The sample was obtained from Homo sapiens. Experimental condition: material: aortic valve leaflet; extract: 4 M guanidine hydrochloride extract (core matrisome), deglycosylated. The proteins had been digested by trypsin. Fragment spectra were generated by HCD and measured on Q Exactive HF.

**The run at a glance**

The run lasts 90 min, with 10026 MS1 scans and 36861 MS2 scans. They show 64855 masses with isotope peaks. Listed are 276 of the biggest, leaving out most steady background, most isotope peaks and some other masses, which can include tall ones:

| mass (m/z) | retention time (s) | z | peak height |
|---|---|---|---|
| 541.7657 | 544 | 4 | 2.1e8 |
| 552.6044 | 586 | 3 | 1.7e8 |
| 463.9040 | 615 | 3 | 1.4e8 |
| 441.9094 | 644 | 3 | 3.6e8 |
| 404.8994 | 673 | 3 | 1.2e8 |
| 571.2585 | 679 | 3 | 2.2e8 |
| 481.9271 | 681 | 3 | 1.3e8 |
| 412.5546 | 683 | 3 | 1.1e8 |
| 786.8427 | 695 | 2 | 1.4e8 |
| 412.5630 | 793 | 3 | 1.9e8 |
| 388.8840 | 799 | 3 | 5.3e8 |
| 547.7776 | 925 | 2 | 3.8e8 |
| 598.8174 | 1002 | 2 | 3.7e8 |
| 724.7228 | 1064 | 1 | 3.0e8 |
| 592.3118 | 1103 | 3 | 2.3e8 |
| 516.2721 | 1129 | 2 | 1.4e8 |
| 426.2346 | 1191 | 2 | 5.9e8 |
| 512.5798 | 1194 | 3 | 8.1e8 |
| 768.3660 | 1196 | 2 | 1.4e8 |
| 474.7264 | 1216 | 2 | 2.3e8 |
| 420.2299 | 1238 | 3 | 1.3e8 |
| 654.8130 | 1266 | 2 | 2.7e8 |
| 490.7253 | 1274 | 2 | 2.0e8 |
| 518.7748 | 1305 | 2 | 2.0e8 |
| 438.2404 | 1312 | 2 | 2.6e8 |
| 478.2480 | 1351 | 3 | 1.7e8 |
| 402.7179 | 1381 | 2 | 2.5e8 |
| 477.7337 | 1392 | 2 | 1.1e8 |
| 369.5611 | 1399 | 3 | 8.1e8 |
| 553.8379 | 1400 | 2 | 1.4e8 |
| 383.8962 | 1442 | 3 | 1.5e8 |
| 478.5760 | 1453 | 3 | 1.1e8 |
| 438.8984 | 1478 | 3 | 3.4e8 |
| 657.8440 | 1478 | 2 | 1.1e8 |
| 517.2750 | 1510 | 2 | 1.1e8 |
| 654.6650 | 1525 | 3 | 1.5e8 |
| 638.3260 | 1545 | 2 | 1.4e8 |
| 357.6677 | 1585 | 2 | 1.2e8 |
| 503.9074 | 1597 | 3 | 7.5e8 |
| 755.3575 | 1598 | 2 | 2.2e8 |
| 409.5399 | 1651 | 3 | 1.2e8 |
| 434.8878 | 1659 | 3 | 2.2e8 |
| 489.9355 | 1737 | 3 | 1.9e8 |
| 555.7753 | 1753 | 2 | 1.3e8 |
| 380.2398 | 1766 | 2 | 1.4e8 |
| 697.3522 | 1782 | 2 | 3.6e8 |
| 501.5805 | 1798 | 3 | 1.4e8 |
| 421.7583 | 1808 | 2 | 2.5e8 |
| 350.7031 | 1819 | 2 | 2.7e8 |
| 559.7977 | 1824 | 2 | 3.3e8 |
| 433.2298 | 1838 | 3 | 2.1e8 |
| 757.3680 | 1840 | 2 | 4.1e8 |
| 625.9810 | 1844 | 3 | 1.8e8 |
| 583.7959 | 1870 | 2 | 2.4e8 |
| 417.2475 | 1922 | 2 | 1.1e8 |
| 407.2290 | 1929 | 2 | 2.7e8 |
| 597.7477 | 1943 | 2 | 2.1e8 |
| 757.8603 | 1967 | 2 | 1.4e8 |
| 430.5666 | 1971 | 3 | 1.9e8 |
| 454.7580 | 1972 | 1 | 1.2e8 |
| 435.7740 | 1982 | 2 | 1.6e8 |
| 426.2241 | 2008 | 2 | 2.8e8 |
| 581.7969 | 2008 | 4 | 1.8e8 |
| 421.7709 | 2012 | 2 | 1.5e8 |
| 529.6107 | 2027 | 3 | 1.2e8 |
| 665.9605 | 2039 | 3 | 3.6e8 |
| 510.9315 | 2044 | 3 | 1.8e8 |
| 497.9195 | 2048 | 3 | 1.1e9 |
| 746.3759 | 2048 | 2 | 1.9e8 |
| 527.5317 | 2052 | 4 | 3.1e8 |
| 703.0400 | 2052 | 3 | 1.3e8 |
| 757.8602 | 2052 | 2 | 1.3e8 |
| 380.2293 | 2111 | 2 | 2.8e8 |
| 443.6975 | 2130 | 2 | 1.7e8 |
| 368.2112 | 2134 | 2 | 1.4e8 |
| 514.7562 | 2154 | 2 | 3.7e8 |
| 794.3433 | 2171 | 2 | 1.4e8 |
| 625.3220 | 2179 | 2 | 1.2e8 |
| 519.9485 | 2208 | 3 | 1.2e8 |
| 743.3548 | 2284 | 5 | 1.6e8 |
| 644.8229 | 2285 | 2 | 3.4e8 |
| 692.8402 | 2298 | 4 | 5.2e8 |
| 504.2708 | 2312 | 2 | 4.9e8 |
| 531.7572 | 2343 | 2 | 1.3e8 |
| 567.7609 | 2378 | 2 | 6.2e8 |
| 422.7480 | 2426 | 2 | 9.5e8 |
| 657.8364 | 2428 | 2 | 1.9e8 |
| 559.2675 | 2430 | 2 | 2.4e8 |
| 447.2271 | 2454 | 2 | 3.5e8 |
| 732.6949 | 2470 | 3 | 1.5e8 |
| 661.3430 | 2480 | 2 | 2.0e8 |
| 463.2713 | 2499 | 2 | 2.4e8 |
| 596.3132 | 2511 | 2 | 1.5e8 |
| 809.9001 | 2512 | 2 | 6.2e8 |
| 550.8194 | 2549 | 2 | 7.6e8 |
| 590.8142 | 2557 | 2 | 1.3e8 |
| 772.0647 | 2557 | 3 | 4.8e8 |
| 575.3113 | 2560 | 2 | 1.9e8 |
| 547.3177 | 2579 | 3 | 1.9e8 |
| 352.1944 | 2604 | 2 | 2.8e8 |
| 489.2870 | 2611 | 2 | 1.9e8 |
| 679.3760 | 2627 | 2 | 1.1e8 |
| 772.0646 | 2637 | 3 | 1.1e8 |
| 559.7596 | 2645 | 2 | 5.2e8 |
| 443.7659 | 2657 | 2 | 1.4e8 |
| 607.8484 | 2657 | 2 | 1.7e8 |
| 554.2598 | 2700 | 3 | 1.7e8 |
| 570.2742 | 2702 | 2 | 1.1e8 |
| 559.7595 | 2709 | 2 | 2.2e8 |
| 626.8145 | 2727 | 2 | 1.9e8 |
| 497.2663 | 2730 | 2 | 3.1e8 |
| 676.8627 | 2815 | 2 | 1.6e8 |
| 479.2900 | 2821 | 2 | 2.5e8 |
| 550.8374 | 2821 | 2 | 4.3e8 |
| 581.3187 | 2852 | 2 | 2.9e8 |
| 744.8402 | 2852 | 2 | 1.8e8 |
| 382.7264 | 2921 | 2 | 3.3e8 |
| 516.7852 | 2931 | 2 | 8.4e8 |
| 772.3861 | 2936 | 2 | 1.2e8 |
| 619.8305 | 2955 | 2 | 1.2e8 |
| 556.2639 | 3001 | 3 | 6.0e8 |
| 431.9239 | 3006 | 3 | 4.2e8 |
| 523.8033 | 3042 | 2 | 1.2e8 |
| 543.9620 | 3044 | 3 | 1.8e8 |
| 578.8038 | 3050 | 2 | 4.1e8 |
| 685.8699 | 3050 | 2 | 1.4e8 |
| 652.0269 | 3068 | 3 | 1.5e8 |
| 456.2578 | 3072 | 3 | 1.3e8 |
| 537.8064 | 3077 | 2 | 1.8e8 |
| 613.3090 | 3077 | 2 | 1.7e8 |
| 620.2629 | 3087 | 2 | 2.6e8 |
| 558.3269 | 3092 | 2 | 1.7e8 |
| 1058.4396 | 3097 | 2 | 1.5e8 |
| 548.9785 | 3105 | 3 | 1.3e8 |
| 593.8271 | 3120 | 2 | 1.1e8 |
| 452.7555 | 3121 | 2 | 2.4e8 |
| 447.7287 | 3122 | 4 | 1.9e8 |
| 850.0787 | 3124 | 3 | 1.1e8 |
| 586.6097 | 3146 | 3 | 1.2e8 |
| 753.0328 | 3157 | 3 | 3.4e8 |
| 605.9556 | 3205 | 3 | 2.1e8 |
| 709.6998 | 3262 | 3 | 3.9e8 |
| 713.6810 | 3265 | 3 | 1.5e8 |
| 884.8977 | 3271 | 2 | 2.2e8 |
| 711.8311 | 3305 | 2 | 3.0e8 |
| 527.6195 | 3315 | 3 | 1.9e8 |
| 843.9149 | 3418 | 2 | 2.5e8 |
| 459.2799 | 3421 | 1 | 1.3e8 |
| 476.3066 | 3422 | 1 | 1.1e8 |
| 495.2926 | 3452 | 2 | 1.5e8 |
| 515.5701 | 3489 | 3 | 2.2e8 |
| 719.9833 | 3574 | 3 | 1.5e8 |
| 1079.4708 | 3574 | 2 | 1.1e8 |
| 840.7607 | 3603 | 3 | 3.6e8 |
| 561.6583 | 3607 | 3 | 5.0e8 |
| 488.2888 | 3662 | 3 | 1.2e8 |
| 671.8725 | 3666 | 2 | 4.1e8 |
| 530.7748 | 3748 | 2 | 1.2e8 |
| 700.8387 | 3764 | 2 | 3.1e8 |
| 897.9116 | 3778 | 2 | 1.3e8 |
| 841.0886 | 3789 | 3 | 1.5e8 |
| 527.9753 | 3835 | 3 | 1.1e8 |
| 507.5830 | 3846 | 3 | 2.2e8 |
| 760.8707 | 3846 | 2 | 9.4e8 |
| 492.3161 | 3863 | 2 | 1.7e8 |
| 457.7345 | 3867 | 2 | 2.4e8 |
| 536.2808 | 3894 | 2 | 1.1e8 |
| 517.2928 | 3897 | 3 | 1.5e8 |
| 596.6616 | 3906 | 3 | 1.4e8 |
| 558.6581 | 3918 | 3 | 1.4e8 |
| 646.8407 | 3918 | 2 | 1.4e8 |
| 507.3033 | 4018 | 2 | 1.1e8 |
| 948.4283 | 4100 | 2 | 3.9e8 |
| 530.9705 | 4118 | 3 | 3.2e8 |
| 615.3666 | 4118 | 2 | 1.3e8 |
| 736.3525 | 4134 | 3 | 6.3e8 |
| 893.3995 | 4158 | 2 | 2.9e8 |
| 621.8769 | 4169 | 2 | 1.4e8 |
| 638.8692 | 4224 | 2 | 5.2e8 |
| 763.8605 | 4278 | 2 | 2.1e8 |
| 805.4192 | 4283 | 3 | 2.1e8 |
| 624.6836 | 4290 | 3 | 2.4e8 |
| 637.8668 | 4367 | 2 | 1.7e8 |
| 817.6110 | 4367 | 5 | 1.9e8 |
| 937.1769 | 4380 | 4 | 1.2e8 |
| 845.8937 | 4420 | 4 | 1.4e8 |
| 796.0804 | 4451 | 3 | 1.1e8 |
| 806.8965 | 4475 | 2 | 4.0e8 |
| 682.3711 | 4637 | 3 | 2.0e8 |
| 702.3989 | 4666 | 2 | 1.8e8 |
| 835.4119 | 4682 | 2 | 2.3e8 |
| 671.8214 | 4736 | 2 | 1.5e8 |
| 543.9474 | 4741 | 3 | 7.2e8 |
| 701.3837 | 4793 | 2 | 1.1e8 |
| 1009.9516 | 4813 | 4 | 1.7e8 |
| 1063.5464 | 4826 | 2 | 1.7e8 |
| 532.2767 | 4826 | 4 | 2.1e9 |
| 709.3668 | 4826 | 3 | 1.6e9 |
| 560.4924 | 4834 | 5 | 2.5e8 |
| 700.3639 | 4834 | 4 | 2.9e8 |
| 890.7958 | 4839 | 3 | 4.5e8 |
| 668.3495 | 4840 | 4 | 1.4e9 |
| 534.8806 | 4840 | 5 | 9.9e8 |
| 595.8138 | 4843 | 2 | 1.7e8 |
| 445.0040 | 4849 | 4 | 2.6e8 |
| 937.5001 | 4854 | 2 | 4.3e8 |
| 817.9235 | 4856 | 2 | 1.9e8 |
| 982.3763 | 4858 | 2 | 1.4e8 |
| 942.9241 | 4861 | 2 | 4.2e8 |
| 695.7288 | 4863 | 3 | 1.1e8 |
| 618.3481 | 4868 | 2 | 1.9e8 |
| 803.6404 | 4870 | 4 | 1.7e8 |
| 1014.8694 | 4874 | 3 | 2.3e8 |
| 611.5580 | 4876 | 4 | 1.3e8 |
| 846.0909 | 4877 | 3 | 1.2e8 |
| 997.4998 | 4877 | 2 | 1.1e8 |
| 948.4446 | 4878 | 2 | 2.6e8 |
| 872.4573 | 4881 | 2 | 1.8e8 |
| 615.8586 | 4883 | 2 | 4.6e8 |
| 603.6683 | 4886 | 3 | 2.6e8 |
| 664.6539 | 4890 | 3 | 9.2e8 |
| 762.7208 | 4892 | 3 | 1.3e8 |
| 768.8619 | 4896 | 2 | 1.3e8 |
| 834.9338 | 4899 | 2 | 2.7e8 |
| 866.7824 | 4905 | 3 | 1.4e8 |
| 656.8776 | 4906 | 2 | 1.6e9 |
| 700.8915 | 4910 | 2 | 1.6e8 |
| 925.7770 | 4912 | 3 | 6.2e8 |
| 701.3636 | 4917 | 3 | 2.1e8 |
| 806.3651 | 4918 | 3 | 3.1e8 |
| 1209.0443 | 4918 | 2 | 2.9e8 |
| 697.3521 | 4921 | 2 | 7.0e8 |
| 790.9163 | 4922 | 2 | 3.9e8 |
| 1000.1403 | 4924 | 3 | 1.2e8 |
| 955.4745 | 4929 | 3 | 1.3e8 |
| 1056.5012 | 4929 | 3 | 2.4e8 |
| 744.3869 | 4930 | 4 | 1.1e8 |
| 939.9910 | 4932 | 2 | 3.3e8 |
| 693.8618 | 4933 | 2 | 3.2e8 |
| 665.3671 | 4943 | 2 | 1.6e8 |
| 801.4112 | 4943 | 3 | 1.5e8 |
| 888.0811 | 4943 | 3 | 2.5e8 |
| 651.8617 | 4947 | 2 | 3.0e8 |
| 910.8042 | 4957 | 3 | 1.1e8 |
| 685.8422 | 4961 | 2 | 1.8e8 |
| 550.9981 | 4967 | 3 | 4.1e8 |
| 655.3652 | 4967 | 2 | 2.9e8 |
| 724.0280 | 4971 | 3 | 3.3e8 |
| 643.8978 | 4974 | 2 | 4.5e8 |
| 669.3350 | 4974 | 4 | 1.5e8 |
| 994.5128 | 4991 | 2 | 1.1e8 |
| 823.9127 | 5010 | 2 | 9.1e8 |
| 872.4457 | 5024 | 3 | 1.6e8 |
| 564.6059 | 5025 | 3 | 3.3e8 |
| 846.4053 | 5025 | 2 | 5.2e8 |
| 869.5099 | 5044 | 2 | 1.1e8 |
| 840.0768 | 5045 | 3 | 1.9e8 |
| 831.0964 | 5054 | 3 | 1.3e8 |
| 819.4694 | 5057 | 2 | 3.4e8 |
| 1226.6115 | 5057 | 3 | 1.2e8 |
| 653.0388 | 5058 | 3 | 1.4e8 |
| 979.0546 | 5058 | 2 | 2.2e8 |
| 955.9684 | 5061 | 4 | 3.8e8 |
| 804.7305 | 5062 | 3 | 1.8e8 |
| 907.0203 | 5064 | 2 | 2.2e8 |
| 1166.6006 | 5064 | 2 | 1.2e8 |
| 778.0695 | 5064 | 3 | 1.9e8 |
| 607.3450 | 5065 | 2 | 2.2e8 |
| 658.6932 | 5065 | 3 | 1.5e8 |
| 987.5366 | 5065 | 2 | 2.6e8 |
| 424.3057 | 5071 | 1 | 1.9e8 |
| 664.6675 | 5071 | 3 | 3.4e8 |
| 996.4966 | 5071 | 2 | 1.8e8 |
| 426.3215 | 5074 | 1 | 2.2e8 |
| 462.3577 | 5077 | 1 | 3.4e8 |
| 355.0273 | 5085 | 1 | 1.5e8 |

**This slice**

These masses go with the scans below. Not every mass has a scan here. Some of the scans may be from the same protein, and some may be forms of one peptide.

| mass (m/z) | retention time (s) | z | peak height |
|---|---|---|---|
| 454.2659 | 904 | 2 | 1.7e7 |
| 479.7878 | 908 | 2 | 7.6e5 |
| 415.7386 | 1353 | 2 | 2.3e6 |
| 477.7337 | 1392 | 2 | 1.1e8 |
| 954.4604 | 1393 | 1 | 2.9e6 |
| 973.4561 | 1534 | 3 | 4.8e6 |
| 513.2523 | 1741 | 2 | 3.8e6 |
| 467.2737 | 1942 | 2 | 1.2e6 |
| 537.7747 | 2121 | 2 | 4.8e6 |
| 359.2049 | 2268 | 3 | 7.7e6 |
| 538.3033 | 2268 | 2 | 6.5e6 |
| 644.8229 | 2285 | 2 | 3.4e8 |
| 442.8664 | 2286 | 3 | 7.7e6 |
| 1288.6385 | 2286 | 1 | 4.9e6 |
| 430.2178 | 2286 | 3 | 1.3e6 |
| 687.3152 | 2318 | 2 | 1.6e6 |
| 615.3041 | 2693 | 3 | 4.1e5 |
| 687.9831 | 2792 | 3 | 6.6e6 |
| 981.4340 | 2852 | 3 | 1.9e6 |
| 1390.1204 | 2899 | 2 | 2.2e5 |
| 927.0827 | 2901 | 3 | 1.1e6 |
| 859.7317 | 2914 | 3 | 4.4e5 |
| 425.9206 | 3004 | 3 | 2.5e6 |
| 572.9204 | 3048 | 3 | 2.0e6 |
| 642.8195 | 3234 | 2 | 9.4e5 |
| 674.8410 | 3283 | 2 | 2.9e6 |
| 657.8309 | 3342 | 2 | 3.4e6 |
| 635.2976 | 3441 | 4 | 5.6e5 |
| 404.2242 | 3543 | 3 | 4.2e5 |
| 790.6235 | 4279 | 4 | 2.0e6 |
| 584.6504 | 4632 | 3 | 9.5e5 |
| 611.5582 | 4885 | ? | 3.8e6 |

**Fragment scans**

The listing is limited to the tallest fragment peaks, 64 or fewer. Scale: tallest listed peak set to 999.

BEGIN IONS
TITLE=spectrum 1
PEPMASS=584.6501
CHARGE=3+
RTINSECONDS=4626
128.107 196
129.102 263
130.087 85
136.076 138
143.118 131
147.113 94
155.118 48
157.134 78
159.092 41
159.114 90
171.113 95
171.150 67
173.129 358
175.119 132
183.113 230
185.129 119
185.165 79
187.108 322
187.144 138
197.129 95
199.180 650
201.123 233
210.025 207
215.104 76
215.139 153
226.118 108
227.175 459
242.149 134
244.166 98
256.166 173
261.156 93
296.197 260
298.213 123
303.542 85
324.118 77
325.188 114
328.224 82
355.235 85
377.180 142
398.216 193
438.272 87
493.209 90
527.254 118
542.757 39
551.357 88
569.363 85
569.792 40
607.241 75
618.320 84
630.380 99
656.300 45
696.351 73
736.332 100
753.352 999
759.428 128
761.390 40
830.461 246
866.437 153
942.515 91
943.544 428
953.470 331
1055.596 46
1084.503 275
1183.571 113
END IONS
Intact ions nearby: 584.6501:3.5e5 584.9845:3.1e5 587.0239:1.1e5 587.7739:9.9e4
Ion assignments: 147.11 = y1 +K | 261.16 = y2 +N | 398.22 = y3 +H | 527.25 = y4 +E | 656.30 = y5 +E | 753.35 = y6 +P | 377.18 = y6(2+) | 866.44 = y7 +L | 953.47 = y8 +S | 1084.50 = y9 +M | 542.76 = y9(2+) | 1183.57 = y10 +V | 201.12 = b2 +VT | 569.36 = b6 | 129.10 = y1-H2O | 130.09 = y1-NH3 | 736.33 = y6-NH3 | 183.11 = b2-H2O | 296.20 = b3-H2O | 551.36 = b6-H2O | 173.13 = a2 | 242.15 = AAV internal | 256.17 = LAA internal | 298.21 = LLA internal | 328.22 = TLL internal | 355.24 = LAAV internal
Sequence: VTLLAAVMSLPEEHNK, probability 99%
From: Lipopolysaccharide-binding protein (LBP, P18428)

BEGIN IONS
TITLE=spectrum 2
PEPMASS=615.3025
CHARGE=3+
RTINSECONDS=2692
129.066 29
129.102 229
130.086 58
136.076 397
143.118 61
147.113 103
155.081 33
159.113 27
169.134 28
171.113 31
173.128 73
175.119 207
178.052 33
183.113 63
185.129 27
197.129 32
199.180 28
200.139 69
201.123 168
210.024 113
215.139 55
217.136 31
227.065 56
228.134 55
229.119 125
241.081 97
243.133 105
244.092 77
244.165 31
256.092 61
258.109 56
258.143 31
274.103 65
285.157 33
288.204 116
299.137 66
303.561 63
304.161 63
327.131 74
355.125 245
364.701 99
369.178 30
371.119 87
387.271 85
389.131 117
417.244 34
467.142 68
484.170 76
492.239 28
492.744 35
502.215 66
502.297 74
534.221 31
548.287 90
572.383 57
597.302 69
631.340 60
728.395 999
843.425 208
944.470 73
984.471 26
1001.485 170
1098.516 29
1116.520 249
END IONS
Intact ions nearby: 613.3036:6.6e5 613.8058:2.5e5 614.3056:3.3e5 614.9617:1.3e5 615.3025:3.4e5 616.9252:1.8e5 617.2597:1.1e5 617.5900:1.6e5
Ion assignments: -
Sequence: no peptide assigned

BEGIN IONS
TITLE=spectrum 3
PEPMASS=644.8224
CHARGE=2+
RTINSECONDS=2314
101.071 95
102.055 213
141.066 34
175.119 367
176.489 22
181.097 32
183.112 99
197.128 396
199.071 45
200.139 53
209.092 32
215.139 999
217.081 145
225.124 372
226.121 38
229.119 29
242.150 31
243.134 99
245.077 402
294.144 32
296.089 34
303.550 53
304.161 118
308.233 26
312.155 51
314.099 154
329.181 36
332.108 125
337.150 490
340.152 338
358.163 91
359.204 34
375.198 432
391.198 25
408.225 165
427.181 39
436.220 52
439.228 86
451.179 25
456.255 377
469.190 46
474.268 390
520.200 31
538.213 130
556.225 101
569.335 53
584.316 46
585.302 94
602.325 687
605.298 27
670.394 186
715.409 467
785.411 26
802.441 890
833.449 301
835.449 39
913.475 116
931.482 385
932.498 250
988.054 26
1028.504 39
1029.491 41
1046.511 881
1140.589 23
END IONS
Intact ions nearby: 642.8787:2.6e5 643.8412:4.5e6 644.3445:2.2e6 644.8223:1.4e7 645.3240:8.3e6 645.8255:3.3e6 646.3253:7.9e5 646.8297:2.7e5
Ion assignments: 175.12 = y1 +R | 304.16 = y2 +E | 375.20 = y3 +A | 474.27 = y4 +V | 602.33 = y5 +Q | 715.41 = y6 +L | 802.44 = y7 +S | 931.48 = y8 +E | 1046.51 = y9 +D | 243.13 = b2 +EL | 358.16 = b3 +D | 456.26 = y4-H2O | 584.32 = y5-H2O | 585.30 = y5-NH3 | 785.41 = y7-NH3 | 913.48 = y8-H2O | 1028.50 = y9-H2O | 1029.49 = y9-NH3 | 225.12 = b2-H2O | 340.15 = b3-H2O | 469.19 = b4-H2O | 556.23 = b5-H2O | 102.06 = a1 | 215.14 = a2 | 199.07 = ES-H2O internal | 217.08 = ES internal | 229.12 = LD internal | 242.15 = LQ internal | 245.08 = DE internal | 314.10 = DES-H2O internal | 329.18 = SLQ internal | 332.11 = DES internal | 101.07 = imm(Q)
Sequence: ELDESLQVAER, probability 99%
From: Clusterin (CLU, P10909)

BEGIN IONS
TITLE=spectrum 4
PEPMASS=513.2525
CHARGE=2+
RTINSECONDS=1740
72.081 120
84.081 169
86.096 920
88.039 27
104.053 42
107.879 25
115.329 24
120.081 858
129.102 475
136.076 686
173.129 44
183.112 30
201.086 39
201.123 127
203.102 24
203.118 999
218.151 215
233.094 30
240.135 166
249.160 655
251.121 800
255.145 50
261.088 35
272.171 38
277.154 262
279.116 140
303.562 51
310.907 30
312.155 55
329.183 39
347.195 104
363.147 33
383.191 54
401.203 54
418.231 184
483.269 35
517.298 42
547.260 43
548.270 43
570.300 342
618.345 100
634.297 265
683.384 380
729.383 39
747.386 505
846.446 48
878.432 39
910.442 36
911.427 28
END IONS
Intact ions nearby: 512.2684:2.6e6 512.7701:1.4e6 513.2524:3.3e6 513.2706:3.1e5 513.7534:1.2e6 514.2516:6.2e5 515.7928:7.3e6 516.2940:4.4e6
Ion assignments: 218.15 = y2 +KA | 347.20 = y3 +E | 418.23 = y4 +A | 517.30 = y5 +V | 618.35 = y6 +T | 747.39 = y7 +E | 878.43 = y8 +M | 279.12 = b2 +FM | 201.12 = y2-NH3 | 329.18 = y3-H2O | 401.20 = y4-NH3 | 729.38 = y7-H2O | 251.12 = a2 | 72.08 = imm(V) | 84.08 = imm(K-NH3) | 104.05 = imm(M) | 120.08 = imm(F)
Sequence: FMETVAEKA, probability 99%
From: Clusterin (CLU, P10909)

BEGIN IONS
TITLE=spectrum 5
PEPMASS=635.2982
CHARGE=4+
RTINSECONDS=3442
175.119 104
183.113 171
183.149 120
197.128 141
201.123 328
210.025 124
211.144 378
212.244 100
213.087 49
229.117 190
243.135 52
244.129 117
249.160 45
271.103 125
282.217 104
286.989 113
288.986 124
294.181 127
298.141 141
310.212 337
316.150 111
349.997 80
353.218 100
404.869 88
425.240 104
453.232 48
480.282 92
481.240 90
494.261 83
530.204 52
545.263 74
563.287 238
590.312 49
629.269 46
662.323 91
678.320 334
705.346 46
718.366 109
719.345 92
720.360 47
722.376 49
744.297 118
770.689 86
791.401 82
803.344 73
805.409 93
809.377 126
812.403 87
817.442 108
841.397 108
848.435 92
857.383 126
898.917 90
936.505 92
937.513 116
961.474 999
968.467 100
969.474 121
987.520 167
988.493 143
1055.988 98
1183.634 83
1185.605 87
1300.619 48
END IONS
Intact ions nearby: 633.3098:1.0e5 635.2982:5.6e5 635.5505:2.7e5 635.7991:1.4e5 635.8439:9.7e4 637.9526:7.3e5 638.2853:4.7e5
Ion assignments: 271.10 = y2 +DH | 530.20 = y4 +MQ | 629.27 = y5 +V | 744.30 = y6 +D | 857.38 = y7 +L | 770.69 = y19(3+) | 229.12 = b2 +ID | 316.15 = b3 +S | 841.40 = b14(2+) | 298.14 = b3-H2O | 201.12 = a2
Sequence: IDSLLENDRQQTHMLDVMQDH, probability 90%
From: Clusterin (CLU, P10909)

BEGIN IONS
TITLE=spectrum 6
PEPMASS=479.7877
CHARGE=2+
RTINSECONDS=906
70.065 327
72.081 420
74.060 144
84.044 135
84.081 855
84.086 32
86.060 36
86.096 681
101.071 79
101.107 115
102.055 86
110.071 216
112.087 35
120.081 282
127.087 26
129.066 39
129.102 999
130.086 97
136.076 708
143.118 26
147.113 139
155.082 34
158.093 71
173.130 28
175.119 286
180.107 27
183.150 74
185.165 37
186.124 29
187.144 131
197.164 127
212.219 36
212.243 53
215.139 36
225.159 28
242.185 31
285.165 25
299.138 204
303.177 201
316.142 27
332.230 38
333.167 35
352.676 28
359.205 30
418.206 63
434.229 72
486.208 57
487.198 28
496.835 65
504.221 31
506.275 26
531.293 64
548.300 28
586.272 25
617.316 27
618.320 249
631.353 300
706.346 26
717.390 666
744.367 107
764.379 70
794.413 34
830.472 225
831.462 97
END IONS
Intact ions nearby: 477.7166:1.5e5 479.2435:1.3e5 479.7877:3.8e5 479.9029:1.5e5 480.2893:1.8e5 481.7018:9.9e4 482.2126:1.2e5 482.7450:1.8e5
Ion assignments: 175.12 = y1 +R | 303.18 = y2 +Q | 418.21 = y3 +D | 531.29 = y4 +I | 618.32 = y5 +S | 717.39 = y6 +V | 830.47 = y7 +L | 242.19 = b2 +KL | 158.09 = y1-NH3 | 285.17 = y2-H2O | 225.16 = b2-NH3 | 101.11 = a1 | 72.08 = imm(V) | 84.04 = imm(Q-NH3) | 84.08 = imm(K-NH3) | 86.10 = imm(L/I) | 101.07 = imm(Q) | 112.09 = imm(R-NH3)
Sequence: KLVSIDQR, probability 60%; alternatively KVLSIDQR, probability 10%; alternatively other, probability 30%
These differ by one swap of neighbours.

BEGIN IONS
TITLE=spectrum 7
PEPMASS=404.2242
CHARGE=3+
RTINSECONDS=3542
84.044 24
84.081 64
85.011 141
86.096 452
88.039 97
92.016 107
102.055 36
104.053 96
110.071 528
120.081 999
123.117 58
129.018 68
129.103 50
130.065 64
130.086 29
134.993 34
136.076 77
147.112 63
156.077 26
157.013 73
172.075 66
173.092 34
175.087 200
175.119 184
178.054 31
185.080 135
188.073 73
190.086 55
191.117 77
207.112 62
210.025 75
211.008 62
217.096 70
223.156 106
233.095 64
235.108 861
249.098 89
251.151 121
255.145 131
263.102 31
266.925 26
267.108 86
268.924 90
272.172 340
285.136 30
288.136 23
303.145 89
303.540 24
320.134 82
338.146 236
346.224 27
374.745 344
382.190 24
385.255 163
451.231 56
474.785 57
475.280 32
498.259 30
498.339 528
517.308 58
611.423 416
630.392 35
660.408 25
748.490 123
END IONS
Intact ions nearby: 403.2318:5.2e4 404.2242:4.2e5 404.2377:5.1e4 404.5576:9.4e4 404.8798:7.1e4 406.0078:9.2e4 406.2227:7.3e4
Ion assignments: 175.12 = y1 +R | 272.17 = y2 +P | 385.26 = y3 +I | 498.34 = y4 +L | 611.42 = y5 +L | 748.49 = y6 +H | 374.75 = y6(2+) | 474.79 = y8(2+) +AE | 263.10 = b2 +DF | 255.15 = y2-NH3 | 88.04 = a1 | 235.11 = a2 | 223.16 = HL-CO internal | 249.10 = EH-H2O internal | 251.15 = HL internal | 267.11 = EH internal | 320.13 = AEH-H2O internal | 338.15 = AEH internal | 451.23 = AEHL internal | 84.04 = imm(E-H2O) | 86.10 = imm(L/I) | 102.06 = imm(E) | 110.07 = imm(H) | 120.08 = imm(F)
Sequence: DFAEHLLIPR, probability 99%
From: Vitamin K-dependent protein Z (PROZ, P22891)

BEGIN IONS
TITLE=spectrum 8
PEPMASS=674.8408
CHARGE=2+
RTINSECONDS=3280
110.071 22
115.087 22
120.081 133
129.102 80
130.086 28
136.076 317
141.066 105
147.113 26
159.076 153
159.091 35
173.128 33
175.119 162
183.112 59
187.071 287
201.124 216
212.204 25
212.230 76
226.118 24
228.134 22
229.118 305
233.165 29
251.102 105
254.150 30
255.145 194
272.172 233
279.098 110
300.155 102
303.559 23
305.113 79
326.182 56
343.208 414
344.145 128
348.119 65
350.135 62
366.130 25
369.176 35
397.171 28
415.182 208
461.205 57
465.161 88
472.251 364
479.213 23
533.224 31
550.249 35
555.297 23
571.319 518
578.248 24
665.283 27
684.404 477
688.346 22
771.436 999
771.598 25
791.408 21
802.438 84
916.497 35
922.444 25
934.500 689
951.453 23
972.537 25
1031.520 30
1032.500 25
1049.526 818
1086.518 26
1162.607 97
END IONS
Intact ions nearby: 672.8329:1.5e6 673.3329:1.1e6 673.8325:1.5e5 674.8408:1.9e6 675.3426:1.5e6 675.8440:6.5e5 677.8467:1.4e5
Ion assignments: 175.12 = y1 +R | 272.17 = y2 +P | 343.21 = y3 +A | 472.25 = y4 +E | 571.32 = y5 +V | 684.40 = y6 +L | 771.44 = y7 +S | 934.50 = y8 +Y | 1049.53 = y9 +D | 1162.61 = y10 +I | 187.07 = b2 +AD | 300.16 = b3 +I | 415.18 = b4 +D | 578.25 = b5 +Y | 665.28 = b6 +S | 255.15 = y2-NH3 | 326.18 = y3-NH3 | 916.50 = y8-H2O | 1031.52 = y9-H2O | 1032.50 = y9-NH3 | 397.17 = b4-H2O | 159.08 = a2 | 550.25 = a5 | 173.13 = SL-CO internal | 183.11 = SL-H2O internal | 201.12 = SL internal | 229.12 = DI internal | 251.10 = YS internal | 279.10 = DY internal | 344.15 = DID internal | 348.12 = DYS-H2O internal | 366.13 = DYS internal | 479.21 = IDYS internal | 136.08 = imm(Y)
Sequence: ADIDYSLVEAPR, probability 99%
From: Lipopolysaccharide-binding protein (LBP, P18428)

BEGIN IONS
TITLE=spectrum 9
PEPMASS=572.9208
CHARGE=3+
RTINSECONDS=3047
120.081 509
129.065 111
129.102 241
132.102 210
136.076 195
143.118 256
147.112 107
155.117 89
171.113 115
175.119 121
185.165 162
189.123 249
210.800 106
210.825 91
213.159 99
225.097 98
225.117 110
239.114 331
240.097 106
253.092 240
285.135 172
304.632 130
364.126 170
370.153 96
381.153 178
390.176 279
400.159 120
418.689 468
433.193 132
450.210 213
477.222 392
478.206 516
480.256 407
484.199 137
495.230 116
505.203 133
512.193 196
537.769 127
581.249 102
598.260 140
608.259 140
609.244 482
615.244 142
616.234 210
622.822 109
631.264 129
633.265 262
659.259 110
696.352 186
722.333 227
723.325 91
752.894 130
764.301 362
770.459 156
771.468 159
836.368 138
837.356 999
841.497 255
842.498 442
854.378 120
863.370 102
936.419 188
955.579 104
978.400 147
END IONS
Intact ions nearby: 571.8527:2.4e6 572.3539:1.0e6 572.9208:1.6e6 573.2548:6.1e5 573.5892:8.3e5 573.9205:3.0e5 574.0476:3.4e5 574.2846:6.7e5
Ion assignments: 390.18 = y3 +HFS | 505.20 = y4 +D | 633.27 = y5 +Q | 764.30 = y6 +M | 863.37 = y7 +V | 978.40 = y8 +D | 495.23 = b4 | 854.38 = b7 +MLD | 616.23 = y5-NH3 | 239.11 = b2-H2O | 240.10 = b2-NH3 | 478.21 = b4-NH3 | 608.26 = b5-H2O | 609.24 = b5-NH3 | 304.63 = b5-H2O(2+) | 722.33 = b6-NH3 | 836.37 = b7-H2O | 837.36 = b7-NH3 | 418.69 = b7-H2O(2+) | 936.42 = b8-NH3 | 598.26 = b10-NH3(2+) | 225.10 = DH-CO internal | 253.09 = DH internal | 285.14 = HF internal | 370.15 = THM internal | 381.15 = QDH internal | 400.16 = DHF internal | 512.19 = MQDH internal | 120.08 = imm(F)
Sequence: QQTHMLDVMQDHFS, probability 99%
From: Clusterin (CLU, P10909)

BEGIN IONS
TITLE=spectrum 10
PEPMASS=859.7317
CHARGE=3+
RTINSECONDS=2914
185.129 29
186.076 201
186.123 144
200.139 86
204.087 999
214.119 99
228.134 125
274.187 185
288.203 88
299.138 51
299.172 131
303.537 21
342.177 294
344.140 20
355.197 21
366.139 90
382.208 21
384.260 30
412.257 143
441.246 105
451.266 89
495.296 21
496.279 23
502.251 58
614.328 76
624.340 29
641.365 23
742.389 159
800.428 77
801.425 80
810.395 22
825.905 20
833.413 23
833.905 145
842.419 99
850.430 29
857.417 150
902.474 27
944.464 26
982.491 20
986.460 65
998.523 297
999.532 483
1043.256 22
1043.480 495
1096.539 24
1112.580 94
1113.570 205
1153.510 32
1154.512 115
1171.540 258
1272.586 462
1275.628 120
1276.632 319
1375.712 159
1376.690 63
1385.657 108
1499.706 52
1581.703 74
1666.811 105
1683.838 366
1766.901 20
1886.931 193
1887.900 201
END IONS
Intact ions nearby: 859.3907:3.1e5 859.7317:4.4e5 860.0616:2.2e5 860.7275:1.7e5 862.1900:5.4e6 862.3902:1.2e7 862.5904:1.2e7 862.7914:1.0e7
Ion assignments: 288.20 = y2 +LR | 451.27 = y3 +Y | 614.33 = y4 +Y | 742.39 = y5 +Q | 857.42 = y6 +D | 986.46 = y7 +E | 1043.48 = y8 +G | 1171.54 = y9 +Q | 1272.59 = y10 +T | 1499.71 = y12 +NL | 185.13 = b2 +LA | 299.17 = b3 +N | 412.26 = b4 +L | 641.37 = b6 +TQ | 1154.51 = y9-NH3 | 495.30 = b5-H2O | 496.28 = b5-NH3 | 624.34 = b6-NH3 | 810.40 = b8-NH3 | 384.26 = a4 | 186.08 = ox HexNAc-H2O | 204.09 = ox HexNAc | 366.14 = ox HexHexNAc | 842.42 = Y0(2+) | 1683.84 = Y0 | 1886.93 = Y1 | 200.14 = NL-CO internal | 228.13 = NL internal
Sequence: LANLTQGEDQYYLR plus an N-glycan near 892 Da; its composition is open, taking the precursor as the M+1 isotope peak, probability 90%
From: Clusterin (CLU, P10909)

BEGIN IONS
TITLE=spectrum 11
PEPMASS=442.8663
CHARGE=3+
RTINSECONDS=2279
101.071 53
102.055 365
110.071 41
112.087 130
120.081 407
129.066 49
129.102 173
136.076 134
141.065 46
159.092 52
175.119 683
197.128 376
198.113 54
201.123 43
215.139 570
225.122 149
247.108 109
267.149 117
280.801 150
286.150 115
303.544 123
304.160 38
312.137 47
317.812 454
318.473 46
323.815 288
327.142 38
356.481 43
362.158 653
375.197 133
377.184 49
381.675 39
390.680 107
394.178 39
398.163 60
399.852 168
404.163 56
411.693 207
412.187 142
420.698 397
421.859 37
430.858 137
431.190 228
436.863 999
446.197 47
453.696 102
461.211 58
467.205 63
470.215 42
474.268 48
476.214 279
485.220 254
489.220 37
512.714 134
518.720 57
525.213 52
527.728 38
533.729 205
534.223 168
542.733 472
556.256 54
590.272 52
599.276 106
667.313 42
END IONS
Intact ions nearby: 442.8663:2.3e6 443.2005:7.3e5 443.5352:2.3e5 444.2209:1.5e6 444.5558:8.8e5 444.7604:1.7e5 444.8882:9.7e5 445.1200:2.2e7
Ion assignments: -
Sequence: unknown

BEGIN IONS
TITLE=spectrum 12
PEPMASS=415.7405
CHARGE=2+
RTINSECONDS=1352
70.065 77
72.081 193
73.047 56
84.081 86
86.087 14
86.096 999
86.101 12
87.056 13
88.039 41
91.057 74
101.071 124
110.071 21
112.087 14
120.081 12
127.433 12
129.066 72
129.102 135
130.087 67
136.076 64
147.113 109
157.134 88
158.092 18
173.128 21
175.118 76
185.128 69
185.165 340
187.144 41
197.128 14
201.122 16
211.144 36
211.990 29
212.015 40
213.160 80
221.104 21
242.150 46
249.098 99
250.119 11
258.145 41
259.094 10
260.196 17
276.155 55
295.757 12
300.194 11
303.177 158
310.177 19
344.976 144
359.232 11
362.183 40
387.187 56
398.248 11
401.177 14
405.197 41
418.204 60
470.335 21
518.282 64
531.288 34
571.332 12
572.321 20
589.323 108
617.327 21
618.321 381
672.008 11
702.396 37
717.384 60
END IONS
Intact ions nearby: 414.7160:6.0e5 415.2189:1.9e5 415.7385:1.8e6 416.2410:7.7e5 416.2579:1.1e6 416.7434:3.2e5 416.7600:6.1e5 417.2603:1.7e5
Ion assignments: 175.12 = y1 +R | 303.18 = y2 +Q | 418.20 = y3 +D | 531.29 = y4 +I | 618.32 = y5 +S | 213.16 = b2 +VL | 300.19 = b3 +S | 158.09 = y1-NH3 | 401.18 = y3-NH3 | 185.17 = a2 | 173.13 = LS-CO internal | 201.12 = LS internal | 72.08 = imm(V) | 86.10 = imm(L/I) | 88.04 = imm(D) | 101.07 = imm(Q) | 112.09 = imm(R-NH3)
Sequence: VLSIDQR, probability 95%
From: Protein archease (ZBTB8OS, Q8IWT0)

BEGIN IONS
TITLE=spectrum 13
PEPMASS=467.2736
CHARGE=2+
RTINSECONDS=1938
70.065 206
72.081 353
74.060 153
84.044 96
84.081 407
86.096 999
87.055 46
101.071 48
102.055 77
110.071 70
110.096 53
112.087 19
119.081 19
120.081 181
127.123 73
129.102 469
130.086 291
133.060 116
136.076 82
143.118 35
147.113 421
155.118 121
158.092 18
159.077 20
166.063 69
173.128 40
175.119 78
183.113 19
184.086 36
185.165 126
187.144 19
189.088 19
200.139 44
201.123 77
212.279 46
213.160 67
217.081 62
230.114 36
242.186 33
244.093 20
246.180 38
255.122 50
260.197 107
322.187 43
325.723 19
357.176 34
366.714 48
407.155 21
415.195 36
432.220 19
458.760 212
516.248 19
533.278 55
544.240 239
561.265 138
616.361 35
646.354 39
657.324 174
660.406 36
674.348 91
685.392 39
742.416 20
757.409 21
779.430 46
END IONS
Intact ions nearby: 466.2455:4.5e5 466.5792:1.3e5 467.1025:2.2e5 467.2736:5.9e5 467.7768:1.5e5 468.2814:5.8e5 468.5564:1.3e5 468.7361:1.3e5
Ion assignments: 147.11 = y1 +K | 260.20 = y2 +L | 616.36 = y5 +NEL | 779.43 = y6 +Y | 155.12 = b1 +[+26.0157]-K | 432.22 = b3 +YN | 561.27 = b4 +E | 674.35 = b5 +L | 129.10 = y1-H2O | 130.09 = y1-NH3 | 242.19 = y2-H2O | 415.20 = b3-NH3 | 544.24 = b4-NH3 | 657.32 = b5-NH3 | 127.12 = a1 | 646.35 = a5 | 458.76 = precursor-NH3(2+) | 244.09 = NE internal | 357.18 = NEL internal | 407.16 = YNE internal | 84.04 = imm(E-H2O) | 84.08 = imm(K-NH3) | 86.10 = imm(L/I) | 87.06 = imm(N) | 102.06 = imm(E) | 136.08 = imm(Y)
Sequence: [+26.0157]-KYNELLK, probability 90%
From: Clusterin (CLU, P10909)

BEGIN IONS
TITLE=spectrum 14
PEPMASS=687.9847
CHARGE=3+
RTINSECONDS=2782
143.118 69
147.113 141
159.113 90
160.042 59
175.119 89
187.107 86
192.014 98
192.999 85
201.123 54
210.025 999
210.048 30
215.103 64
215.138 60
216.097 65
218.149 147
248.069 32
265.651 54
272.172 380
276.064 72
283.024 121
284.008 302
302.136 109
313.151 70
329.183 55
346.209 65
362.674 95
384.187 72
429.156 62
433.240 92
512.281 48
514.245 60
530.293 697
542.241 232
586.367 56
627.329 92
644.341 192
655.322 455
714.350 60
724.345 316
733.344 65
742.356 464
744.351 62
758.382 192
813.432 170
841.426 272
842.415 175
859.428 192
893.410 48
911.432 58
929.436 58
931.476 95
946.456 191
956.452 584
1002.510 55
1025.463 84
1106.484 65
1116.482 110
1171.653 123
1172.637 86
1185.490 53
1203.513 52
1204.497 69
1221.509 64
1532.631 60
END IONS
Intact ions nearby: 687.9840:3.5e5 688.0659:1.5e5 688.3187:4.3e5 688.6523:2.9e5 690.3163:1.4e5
Ion assignments: 147.11 = y1 +K | 218.15 = y2 +A | 346.21 = y3 +Q | 433.24 = y4 +S | 530.29 = y5 +P | 265.65 = y5(2+) | 644.34 = y6 +N | 758.38 = y7 +N | 859.43 = y8 +T | 946.46 = y9 +S | 1106.48 = y10 +C[+57.0215] | 1221.51 = y11 +D | 429.16 = b3 +C[+39.9949]RE | 542.24 = b4 +I | 655.32 = b5 +L | 742.36 = b6 +S | 841.43 = b7 +V | 956.45 = b8 +D | 1116.48 = b9 +C[+57.0215] | 1203.51 = b10 +S | 1532.63 = b13 +TNN | 201.12 = y2-NH3 | 329.18 = y3-NH3 | 512.28 = y5-H2O | 929.44 = y9-NH3 | 1204.50 = y11-NH3 | 724.35 = b6-H2O | 362.67 = b6-H2O(2+) | 1185.49 = b10-H2O | 514.25 = a4 | 627.33 = a5 | 813.43 = a7 | 159.11 = SV-CO internal | 187.11 = SV internal | 215.10 = VD internal | 216.10 = TN internal | 248.07 = C[+57.0215]S internal | 276.06 = DC[+57.0215] internal | 302.14 = SVD internal | 313.15 = PSQ internal | 384.19 = PSQA internal
Sequence: C[+39.9949]REILSVDC[+57.0215]STNNPSQAK, probability 70%; alternatively other, probability 30%
From: Clusterin (CLU, P10909), if the peptide is right

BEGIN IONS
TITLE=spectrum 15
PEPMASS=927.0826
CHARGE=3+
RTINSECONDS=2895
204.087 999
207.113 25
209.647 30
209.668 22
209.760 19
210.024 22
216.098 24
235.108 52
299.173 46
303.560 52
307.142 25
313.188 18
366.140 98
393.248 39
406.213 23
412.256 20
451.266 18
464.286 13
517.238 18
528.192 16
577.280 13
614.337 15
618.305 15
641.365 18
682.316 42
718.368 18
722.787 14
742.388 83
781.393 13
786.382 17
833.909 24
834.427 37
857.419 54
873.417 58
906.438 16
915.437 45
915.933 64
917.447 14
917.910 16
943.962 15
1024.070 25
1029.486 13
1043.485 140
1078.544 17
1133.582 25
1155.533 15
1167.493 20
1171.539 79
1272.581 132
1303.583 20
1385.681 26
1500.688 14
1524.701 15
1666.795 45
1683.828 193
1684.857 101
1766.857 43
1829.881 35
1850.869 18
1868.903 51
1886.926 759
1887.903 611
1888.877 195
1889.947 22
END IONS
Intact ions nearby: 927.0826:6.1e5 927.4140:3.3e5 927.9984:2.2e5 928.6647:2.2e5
Ion assignments: 451.27 = y3 +YLR | 614.34 = y4 +Y | 742.39 = y5 +Q | 857.42 = y6 +D | 1043.49 = y8 +GE | 1171.54 = y9 +Q | 1272.58 = y10 +T | 1385.68 = y11 +L | 299.17 = b3 +LAN | 412.26 = b4 +L | 641.37 = b6 +TQ | 204.09 = ox HexNAc | 366.14 = ox HexHexNAc | 528.19 = ox Hex2HexNAc | 943.96 = Y1(2+) | 1683.83 = Y0 | 1886.93 = Y1
Sequence: LAN[+1095.3966]LTQGEDQYYLR, probability 90%
From: Clusterin (CLU, P10909)

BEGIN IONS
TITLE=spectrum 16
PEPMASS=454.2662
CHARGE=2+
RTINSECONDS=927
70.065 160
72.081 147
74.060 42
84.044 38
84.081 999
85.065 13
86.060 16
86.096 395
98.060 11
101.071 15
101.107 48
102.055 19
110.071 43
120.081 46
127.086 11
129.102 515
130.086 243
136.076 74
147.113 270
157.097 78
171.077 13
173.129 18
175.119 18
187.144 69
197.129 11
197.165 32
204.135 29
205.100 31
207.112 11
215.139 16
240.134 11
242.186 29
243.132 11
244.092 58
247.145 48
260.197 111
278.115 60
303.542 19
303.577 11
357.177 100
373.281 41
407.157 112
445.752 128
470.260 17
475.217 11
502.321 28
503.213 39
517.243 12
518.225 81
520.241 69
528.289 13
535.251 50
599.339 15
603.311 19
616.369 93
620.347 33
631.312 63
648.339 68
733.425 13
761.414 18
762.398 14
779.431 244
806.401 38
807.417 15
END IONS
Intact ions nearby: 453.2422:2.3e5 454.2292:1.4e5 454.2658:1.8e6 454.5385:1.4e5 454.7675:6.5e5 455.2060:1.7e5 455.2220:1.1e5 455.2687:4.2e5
Compared with scan 13, the neutral mass is about 26.01 Da lighter. The peaks in common include that scan's y1, y2, y5 and y6. Moved by the same mass: scan 13's b4 to 535.25, b5 to 648.34.
Ion assignments: 147.11 = y1 +K | 260.20 = y2 +L | 373.28 = y3 +L | 502.32 = y4 +E | 616.37 = y5 +N | 779.43 = y6 +Y | 535.25 = b4 | 648.34 = b5 +L | 761.41 = b6 +L | 129.10 = y1-H2O | 130.09 = y1-NH3 | 242.19 = y2-H2O | 599.34 = y5-NH3 | 762.40 = y6-NH3 | 517.24 = b4-H2O | 518.23 = b4-NH3 | 631.31 = b5-NH3 | 101.11 = a1 | 733.43 = a6 | 445.75 = precursor-NH3(2+) | 357.18 = NEL internal | 407.16 = YNE internal | 470.26 = NELL internal | 520.24 = YNEL internal | 84.04 = imm(E-H2O) | 84.08 = imm(K-NH3) | 86.10 = imm(L/I) | 102.06 = imm(E) | 136.08 = imm(Y)
Sequence: KYNELLK, probability 99%
From: Clusterin (CLU, P10909)

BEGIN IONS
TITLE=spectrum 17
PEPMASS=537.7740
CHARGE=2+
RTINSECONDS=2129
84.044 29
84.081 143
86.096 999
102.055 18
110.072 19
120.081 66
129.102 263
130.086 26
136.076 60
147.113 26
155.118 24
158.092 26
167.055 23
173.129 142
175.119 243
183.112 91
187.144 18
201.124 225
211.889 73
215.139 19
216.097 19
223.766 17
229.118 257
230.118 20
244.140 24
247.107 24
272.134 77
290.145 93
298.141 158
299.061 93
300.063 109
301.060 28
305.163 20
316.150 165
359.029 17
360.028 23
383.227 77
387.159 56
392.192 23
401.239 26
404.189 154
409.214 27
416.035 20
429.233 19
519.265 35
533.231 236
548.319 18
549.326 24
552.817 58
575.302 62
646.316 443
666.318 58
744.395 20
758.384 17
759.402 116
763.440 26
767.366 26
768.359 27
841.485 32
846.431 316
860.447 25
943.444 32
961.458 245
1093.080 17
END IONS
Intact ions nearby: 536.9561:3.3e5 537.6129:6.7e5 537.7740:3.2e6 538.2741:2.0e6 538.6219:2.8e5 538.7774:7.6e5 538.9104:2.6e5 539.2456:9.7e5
Ion assignments: 175.12 = y1 +R | 290.15 = y2 +D | 404.19 = y3 +N | 533.23 = y4 +E | 646.32 = y5 +L | 759.40 = y6 +L | 846.43 = y7 +S | 961.46 = y8 +D | 229.12 = b2 +ID | 316.15 = b3 +S | 429.23 = b4 +L | 158.09 = y1-NH3 | 272.13 = y2-H2O | 387.16 = y3-NH3 | 943.44 = y8-H2O | 298.14 = b3-H2O | 201.12 = a2 | 401.24 = a4 | 84.04 = imm(E-H2O) | 86.10 = imm(L/I) | 102.06 = imm(E)
Sequence: IDSLLENDR, probability 99%
From: Clusterin (CLU, P10909)

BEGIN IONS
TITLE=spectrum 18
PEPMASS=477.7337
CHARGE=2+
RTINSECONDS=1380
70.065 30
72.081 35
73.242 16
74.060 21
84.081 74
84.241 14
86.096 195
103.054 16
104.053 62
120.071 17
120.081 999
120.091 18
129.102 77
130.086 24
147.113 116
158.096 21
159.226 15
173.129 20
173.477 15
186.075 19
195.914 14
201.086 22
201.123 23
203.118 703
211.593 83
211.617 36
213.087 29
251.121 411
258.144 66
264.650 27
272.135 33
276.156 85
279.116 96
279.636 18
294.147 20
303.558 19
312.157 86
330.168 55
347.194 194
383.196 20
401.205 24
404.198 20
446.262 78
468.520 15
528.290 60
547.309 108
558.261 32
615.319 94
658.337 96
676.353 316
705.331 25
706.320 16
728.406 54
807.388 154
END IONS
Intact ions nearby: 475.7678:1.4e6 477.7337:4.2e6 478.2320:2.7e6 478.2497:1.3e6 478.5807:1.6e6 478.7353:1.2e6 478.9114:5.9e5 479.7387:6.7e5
Compared with scan 4, the neutral mass is about 71.04 Da lighter. Shared peaks include that scan's b2. Shifted by that mass: that scan's y2 to 147.11 (y1 here), y3 to 276.16 (y2 here), y4 to 347.19 (y3 here), y5 to 446.26 (y4 here), y6 to 547.31 (y5 here).
Ion assignments: 147.11 = y1 +K | 276.16 = y2 +E | 347.19 = y3 +A | 446.26 = y4 +V | 547.31 = y5 +T | 676.35 = y6 +E | 807.39 = y7 +M | 404.20 = y7(2+) | 279.12 = b2 +FM | 129.10 = y1-H2O | 130.09 = y1-NH3 | 258.14 = y2-H2O | 330.17 = y3-NH3 | 658.34 = y6-H2O | 251.12 = a2 | 173.13 = TV-CO internal | 201.09 = AE internal | 201.12 = TV internal | 401.21 = ETVA internal | 72.08 = imm(V) | 74.06 = imm(T) | 84.08 = imm(K-NH3) | 104.05 = imm(M) | 120.08 = imm(F)
Sequence: FMETVAEK, probability 99%
From: Clusterin (CLU, P10909)

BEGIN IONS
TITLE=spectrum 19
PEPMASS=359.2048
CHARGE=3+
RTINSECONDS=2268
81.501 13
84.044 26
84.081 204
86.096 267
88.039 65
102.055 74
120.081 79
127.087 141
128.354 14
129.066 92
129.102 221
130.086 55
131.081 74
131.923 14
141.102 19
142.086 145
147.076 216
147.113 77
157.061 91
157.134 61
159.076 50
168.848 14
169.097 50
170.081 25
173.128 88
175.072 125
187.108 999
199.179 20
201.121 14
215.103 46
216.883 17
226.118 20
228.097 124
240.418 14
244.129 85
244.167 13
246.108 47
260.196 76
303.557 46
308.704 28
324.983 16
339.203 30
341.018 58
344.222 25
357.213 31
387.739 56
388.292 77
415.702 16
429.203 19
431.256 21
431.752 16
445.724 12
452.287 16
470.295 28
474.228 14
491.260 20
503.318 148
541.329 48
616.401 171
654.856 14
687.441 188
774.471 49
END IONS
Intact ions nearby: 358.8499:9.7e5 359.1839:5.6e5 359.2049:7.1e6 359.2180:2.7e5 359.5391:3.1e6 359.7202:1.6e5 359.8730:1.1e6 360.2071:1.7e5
Ion assignments: 147.11 = y1 +K | 260.20 = y2 +L | 388.29 = y3 +K | 503.32 = y4 +D | 616.40 = y5 +L | 308.70 = y5(2+) | 687.44 = y6 +A | 344.22 = y6(2+) | 774.47 = y7 +S | 387.74 = y7(2+) | 431.26 = y8(2+) +S | 215.10 = b2 +DV | 129.10 = y1-H2O | 130.09 = y1-NH3 | 88.04 = a1 | 187.11 = a2 | 131.08 = SA-CO internal | 147.08 = SS-CO internal | 157.06 = SS-H2O internal | 159.08 = SA internal | 175.07 = SS internal | 228.10 = SSA-H2O internal | 244.13 = DK internal | 246.11 = SSA internal | 357.21 = LDK internal | 470.30 = LDKL internal | 84.08 = imm(K-NH3) | 86.10 = imm(L/I)
Sequence: DVSSALDKLK, probability 99%
From: Apolipoprotein C-I (APOC1, P02654)

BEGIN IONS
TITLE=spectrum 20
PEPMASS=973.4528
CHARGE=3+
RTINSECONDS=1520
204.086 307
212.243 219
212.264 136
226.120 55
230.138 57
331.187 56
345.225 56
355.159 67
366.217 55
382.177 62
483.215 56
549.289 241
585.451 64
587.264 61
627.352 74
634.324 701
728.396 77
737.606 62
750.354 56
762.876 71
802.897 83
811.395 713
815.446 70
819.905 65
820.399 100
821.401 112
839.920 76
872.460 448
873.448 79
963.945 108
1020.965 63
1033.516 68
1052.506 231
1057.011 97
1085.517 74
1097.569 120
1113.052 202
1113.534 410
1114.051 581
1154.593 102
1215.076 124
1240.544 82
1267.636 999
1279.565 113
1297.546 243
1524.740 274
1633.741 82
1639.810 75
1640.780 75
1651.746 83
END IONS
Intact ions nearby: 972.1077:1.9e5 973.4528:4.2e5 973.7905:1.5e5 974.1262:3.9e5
Ion assignments: 345.23 = y3 +GIR | 627.35 = y6 +GPQ | 728.40 = y7 +T | 815.45 = y8 +S | 872.46 = y9 +G | 1097.57 = y11 +PQ | 549.29 = y11(2+) | 1154.59 = y12 +G | 1267.64 = y13 +P[+15.9949] | 634.32 = y13(2+) | 1524.74 = y16 +P[+15.9949]GS | 762.88 = y16(2+) | 811.40 = y17(2+) +P | 839.92 = y18(2+) +G | 1052.51 = y23(2+) | 1240.54 = b15 | 802.90 = y17-NH3(2+) | 382.18 = b5-H2O | 1279.57 = b16-H2O | 226.12 = PQ internal | 355.16 = SGPP[+15.9949] internal
Sequence: GPTGSP[+15.9949]GTSGPP[+15.9949]GSAGPP[+15.9949]GSP[+15.9949]GPQGSTGPQGIR, probability 35%; alternatively other, probability 65%
From: Collagen alpha-2(V) chain (COL5A2, P05997), if the peptide is right

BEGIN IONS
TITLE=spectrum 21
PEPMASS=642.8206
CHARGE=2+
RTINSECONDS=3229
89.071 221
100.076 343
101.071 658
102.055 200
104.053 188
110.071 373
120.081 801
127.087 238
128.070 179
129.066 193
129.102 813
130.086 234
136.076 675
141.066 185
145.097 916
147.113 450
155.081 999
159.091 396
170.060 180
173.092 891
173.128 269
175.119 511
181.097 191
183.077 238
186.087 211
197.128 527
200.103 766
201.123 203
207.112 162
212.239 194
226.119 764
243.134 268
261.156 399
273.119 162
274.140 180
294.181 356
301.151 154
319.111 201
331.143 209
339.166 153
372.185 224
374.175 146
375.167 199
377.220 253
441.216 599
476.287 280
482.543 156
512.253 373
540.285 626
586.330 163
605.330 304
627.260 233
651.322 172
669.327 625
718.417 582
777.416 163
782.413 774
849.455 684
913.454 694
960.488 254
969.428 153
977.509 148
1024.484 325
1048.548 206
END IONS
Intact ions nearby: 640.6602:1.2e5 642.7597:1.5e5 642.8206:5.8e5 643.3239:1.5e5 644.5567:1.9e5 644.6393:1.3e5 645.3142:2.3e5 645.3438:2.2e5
Ion assignments: 147.11 = y1 +K | 294.18 = y2 +F | 441.22 = y3 +M[+15.9949] | 540.29 = y4 +V | 669.33 = y5 +E | 782.41 = y6 +L | 913.45 = y7 +M | 173.09 = b2 +AT | 372.19 = b4 +AQ | 129.10 = y1-H2O | 130.09 = y1-NH3 | 377.22 = y3-CH4SO | 476.29 = y4-CH4SO | 605.33 = y5-CH4SO | 651.32 = y5-H2O | 718.42 = y6-CH4SO | 849.46 = y7-CH4SO | 977.51 = y8-CH4SO | 1024.48 = y8-NH3 | 512.25 = y8-H2O(2+) | 1048.55 = y9-CH4SO | 155.08 = b2-H2O | 226.12 = b3-H2O | 145.10 = a2 | 200.10 = AQ internal | 243.13 = LE internal | 301.15 = TAQ internal | 331.14 = AQM internal | 374.18 = MLE internal | 101.07 = imm(Q) | 102.06 = imm(E) | 104.05 = imm(M) | 120.08 = imm(F)
Sequence: ATAQMLEVM[+15.9949]FK, probability 99%
From: Lipopolysaccharide-binding protein (LBP, P18428)

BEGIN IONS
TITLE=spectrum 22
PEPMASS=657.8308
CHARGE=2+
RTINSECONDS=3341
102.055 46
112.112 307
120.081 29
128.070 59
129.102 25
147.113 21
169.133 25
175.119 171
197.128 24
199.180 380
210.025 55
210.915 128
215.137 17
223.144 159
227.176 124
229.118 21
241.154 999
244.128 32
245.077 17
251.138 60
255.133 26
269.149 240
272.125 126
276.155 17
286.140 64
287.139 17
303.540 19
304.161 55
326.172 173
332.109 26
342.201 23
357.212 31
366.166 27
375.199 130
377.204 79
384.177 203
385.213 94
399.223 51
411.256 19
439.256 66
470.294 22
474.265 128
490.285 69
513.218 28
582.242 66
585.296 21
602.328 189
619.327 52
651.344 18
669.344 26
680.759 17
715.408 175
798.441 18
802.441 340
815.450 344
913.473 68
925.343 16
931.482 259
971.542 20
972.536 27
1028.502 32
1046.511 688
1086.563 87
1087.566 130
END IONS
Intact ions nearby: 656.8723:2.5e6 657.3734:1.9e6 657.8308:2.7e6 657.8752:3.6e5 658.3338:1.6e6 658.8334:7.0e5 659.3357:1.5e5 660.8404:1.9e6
Compared with scan 3, this peptide measures about 26.02 Da heavier. Recurring here: that scan's y2, y3, y4, y5, y6, y7, y8 and y9. Moved by the same mass: that scan's b2 to 269.15, b3 to 384.18.
Ion assignments: 175.12 = y1 +R | 304.16 = y2 +E | 375.20 = y3 +A | 474.27 = y4 +V | 602.33 = y5 +Q | 715.41 = y6 +L | 802.44 = y7 +S | 931.48 = y8 +E | 1046.51 = y9 +D | 269.15 = b2 +[+26.0157]-EL | 384.18 = b3 +D | 513.22 = b4 +E | 585.30 = y5-NH3 | 913.47 = y8-H2O | 1028.50 = y9-H2O | 251.14 = b2-H2O | 366.17 = b3-H2O | 582.24 = b5-H2O | 128.07 = a1 | 241.15 = a2 | 229.12 = LD internal | 245.08 = DE internal | 332.11 = DES internal | 102.06 = imm(E)
Sequence: [+26.0157]-ELDESLQVAER, probability 80%; alternatively other, probability 20%
From: Clusterin (CLU, P10909), if the peptide is right

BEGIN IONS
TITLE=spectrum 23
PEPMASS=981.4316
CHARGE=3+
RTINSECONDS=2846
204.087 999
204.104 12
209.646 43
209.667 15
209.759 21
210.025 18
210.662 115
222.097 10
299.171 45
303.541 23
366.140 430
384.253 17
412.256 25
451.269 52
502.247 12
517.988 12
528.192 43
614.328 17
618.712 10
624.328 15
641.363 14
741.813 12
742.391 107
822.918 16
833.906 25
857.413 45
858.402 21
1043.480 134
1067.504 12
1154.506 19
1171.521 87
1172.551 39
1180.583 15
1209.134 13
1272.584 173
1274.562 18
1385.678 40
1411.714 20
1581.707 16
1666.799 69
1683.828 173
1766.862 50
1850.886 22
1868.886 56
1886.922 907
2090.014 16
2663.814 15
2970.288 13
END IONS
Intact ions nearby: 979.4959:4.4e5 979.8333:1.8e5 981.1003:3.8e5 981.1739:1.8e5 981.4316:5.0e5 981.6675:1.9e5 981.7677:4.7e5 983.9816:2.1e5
Ion assignments: 451.27 = y3 +YLR | 614.33 = y4 +Y | 742.39 = y5 +Q | 857.41 = y6 +D | 1043.48 = y8 +GE | 1171.52 = y9 +Q | 1272.58 = y10 +T | 1385.68 = y11 +L | 299.17 = b3 +LAN | 412.26 = b4 +L | 641.36 = b6 +TQ | 1154.51 = y9-NH3 | 624.33 = b6-NH3 | 204.09 = ox HexNAc | 366.14 = ox HexHexNAc | 528.19 = ox Hex2HexNAc | 1683.83 = Y0 | 1886.92 = Y1 | 2090.01 = Y2
Sequence: LAN[+1257.4494]LTQGEDQYYLR isolated at M+1, probability 90%
From: Clusterin (CLU, P10909)

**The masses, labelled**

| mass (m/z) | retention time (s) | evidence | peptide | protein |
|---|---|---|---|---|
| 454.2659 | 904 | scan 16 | KYNELLK | CLU |
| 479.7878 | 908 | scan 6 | KLVSIDQR (uncertain) | - |
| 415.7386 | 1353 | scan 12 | VLSIDQR | ZBTB8OS |
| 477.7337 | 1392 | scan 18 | FMETVAEK | CLU |
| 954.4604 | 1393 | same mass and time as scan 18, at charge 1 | FMETVAEK | CLU |
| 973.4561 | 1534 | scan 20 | GPTGSP[+15.9949]GTSGPP[+15.9949]GSAGPP[+15.9949]GSP[+15.9949]GPQGSTGPQGIR (only a guess) | COL5A2, if the peptide is right |
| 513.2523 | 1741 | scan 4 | FMETVAEKA | CLU |
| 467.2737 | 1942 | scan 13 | [+26.0157]-KYNELLK | CLU |
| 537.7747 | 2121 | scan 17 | IDSLLENDR | CLU |
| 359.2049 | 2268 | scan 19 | DVSSALDKLK | APOC1 |
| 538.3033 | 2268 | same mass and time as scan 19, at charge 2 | DVSSALDKLK | APOC1 |
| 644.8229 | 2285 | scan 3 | ELDESLQVAER | CLU |
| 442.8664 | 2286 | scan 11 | unassigned | - |
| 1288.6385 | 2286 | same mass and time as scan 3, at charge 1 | ELDESLQVAER | CLU |
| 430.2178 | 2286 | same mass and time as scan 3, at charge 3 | ELDESLQVAER | CLU |
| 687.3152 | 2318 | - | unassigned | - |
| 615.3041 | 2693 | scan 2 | unassigned | - |
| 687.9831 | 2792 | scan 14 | C[+39.9949]REILSVDC[+57.0215]STNNPSQAK (uncertain) | CLU, if the peptide is right |
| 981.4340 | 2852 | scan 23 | LAN[+1257.4494]LTQGEDQYYLR isolated at M+1 | CLU |
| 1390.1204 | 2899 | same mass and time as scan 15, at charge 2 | LAN[+1095.3966]LTQGEDQYYLR | CLU |
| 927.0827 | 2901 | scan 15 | LAN[+1095.3966]LTQGEDQYYLR | CLU |
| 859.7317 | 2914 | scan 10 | LANLTQGEDQYYLR carrying about 892 Da of N-glycan of unsettled composition, taking the precursor as the M+1 isotope peak | CLU |
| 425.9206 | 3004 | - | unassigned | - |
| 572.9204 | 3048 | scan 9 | QQTHMLDVMQDHFS | CLU |
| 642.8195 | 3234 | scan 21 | ATAQMLEVM[+15.9949]FK | LBP |
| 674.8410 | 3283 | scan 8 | ADIDYSLVEAPR | LBP |
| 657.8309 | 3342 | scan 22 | [+26.0157]-ELDESLQVAER (uncertain) | CLU, if the peptide is right |
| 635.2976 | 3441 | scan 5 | IDSLLENDRQQTHMLDVMQDH | CLU |
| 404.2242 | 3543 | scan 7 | DFAEHLLIPR | PROZ |
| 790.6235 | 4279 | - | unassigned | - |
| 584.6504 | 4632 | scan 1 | VTLLAAVMSLPEEHNK | LBP |
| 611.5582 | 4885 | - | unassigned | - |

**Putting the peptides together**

- Scans 1, 8 and 21: 3 peptides of Lipopolysaccharide-binding protein (LBP, P18428). These scans cover residues 226-248 and 260-275 of its 481 residues.
- Scans 3, 4, 5, 9, 10, 13, 15, 16, 17, 18 and 23: 8 peptides of Clusterin (CLU, P10909). These scans cover residues 159-181, 326-336, 340-346, 372-385 and 430-438 of its 449 residues. Scans 14 and 22 may belong here too.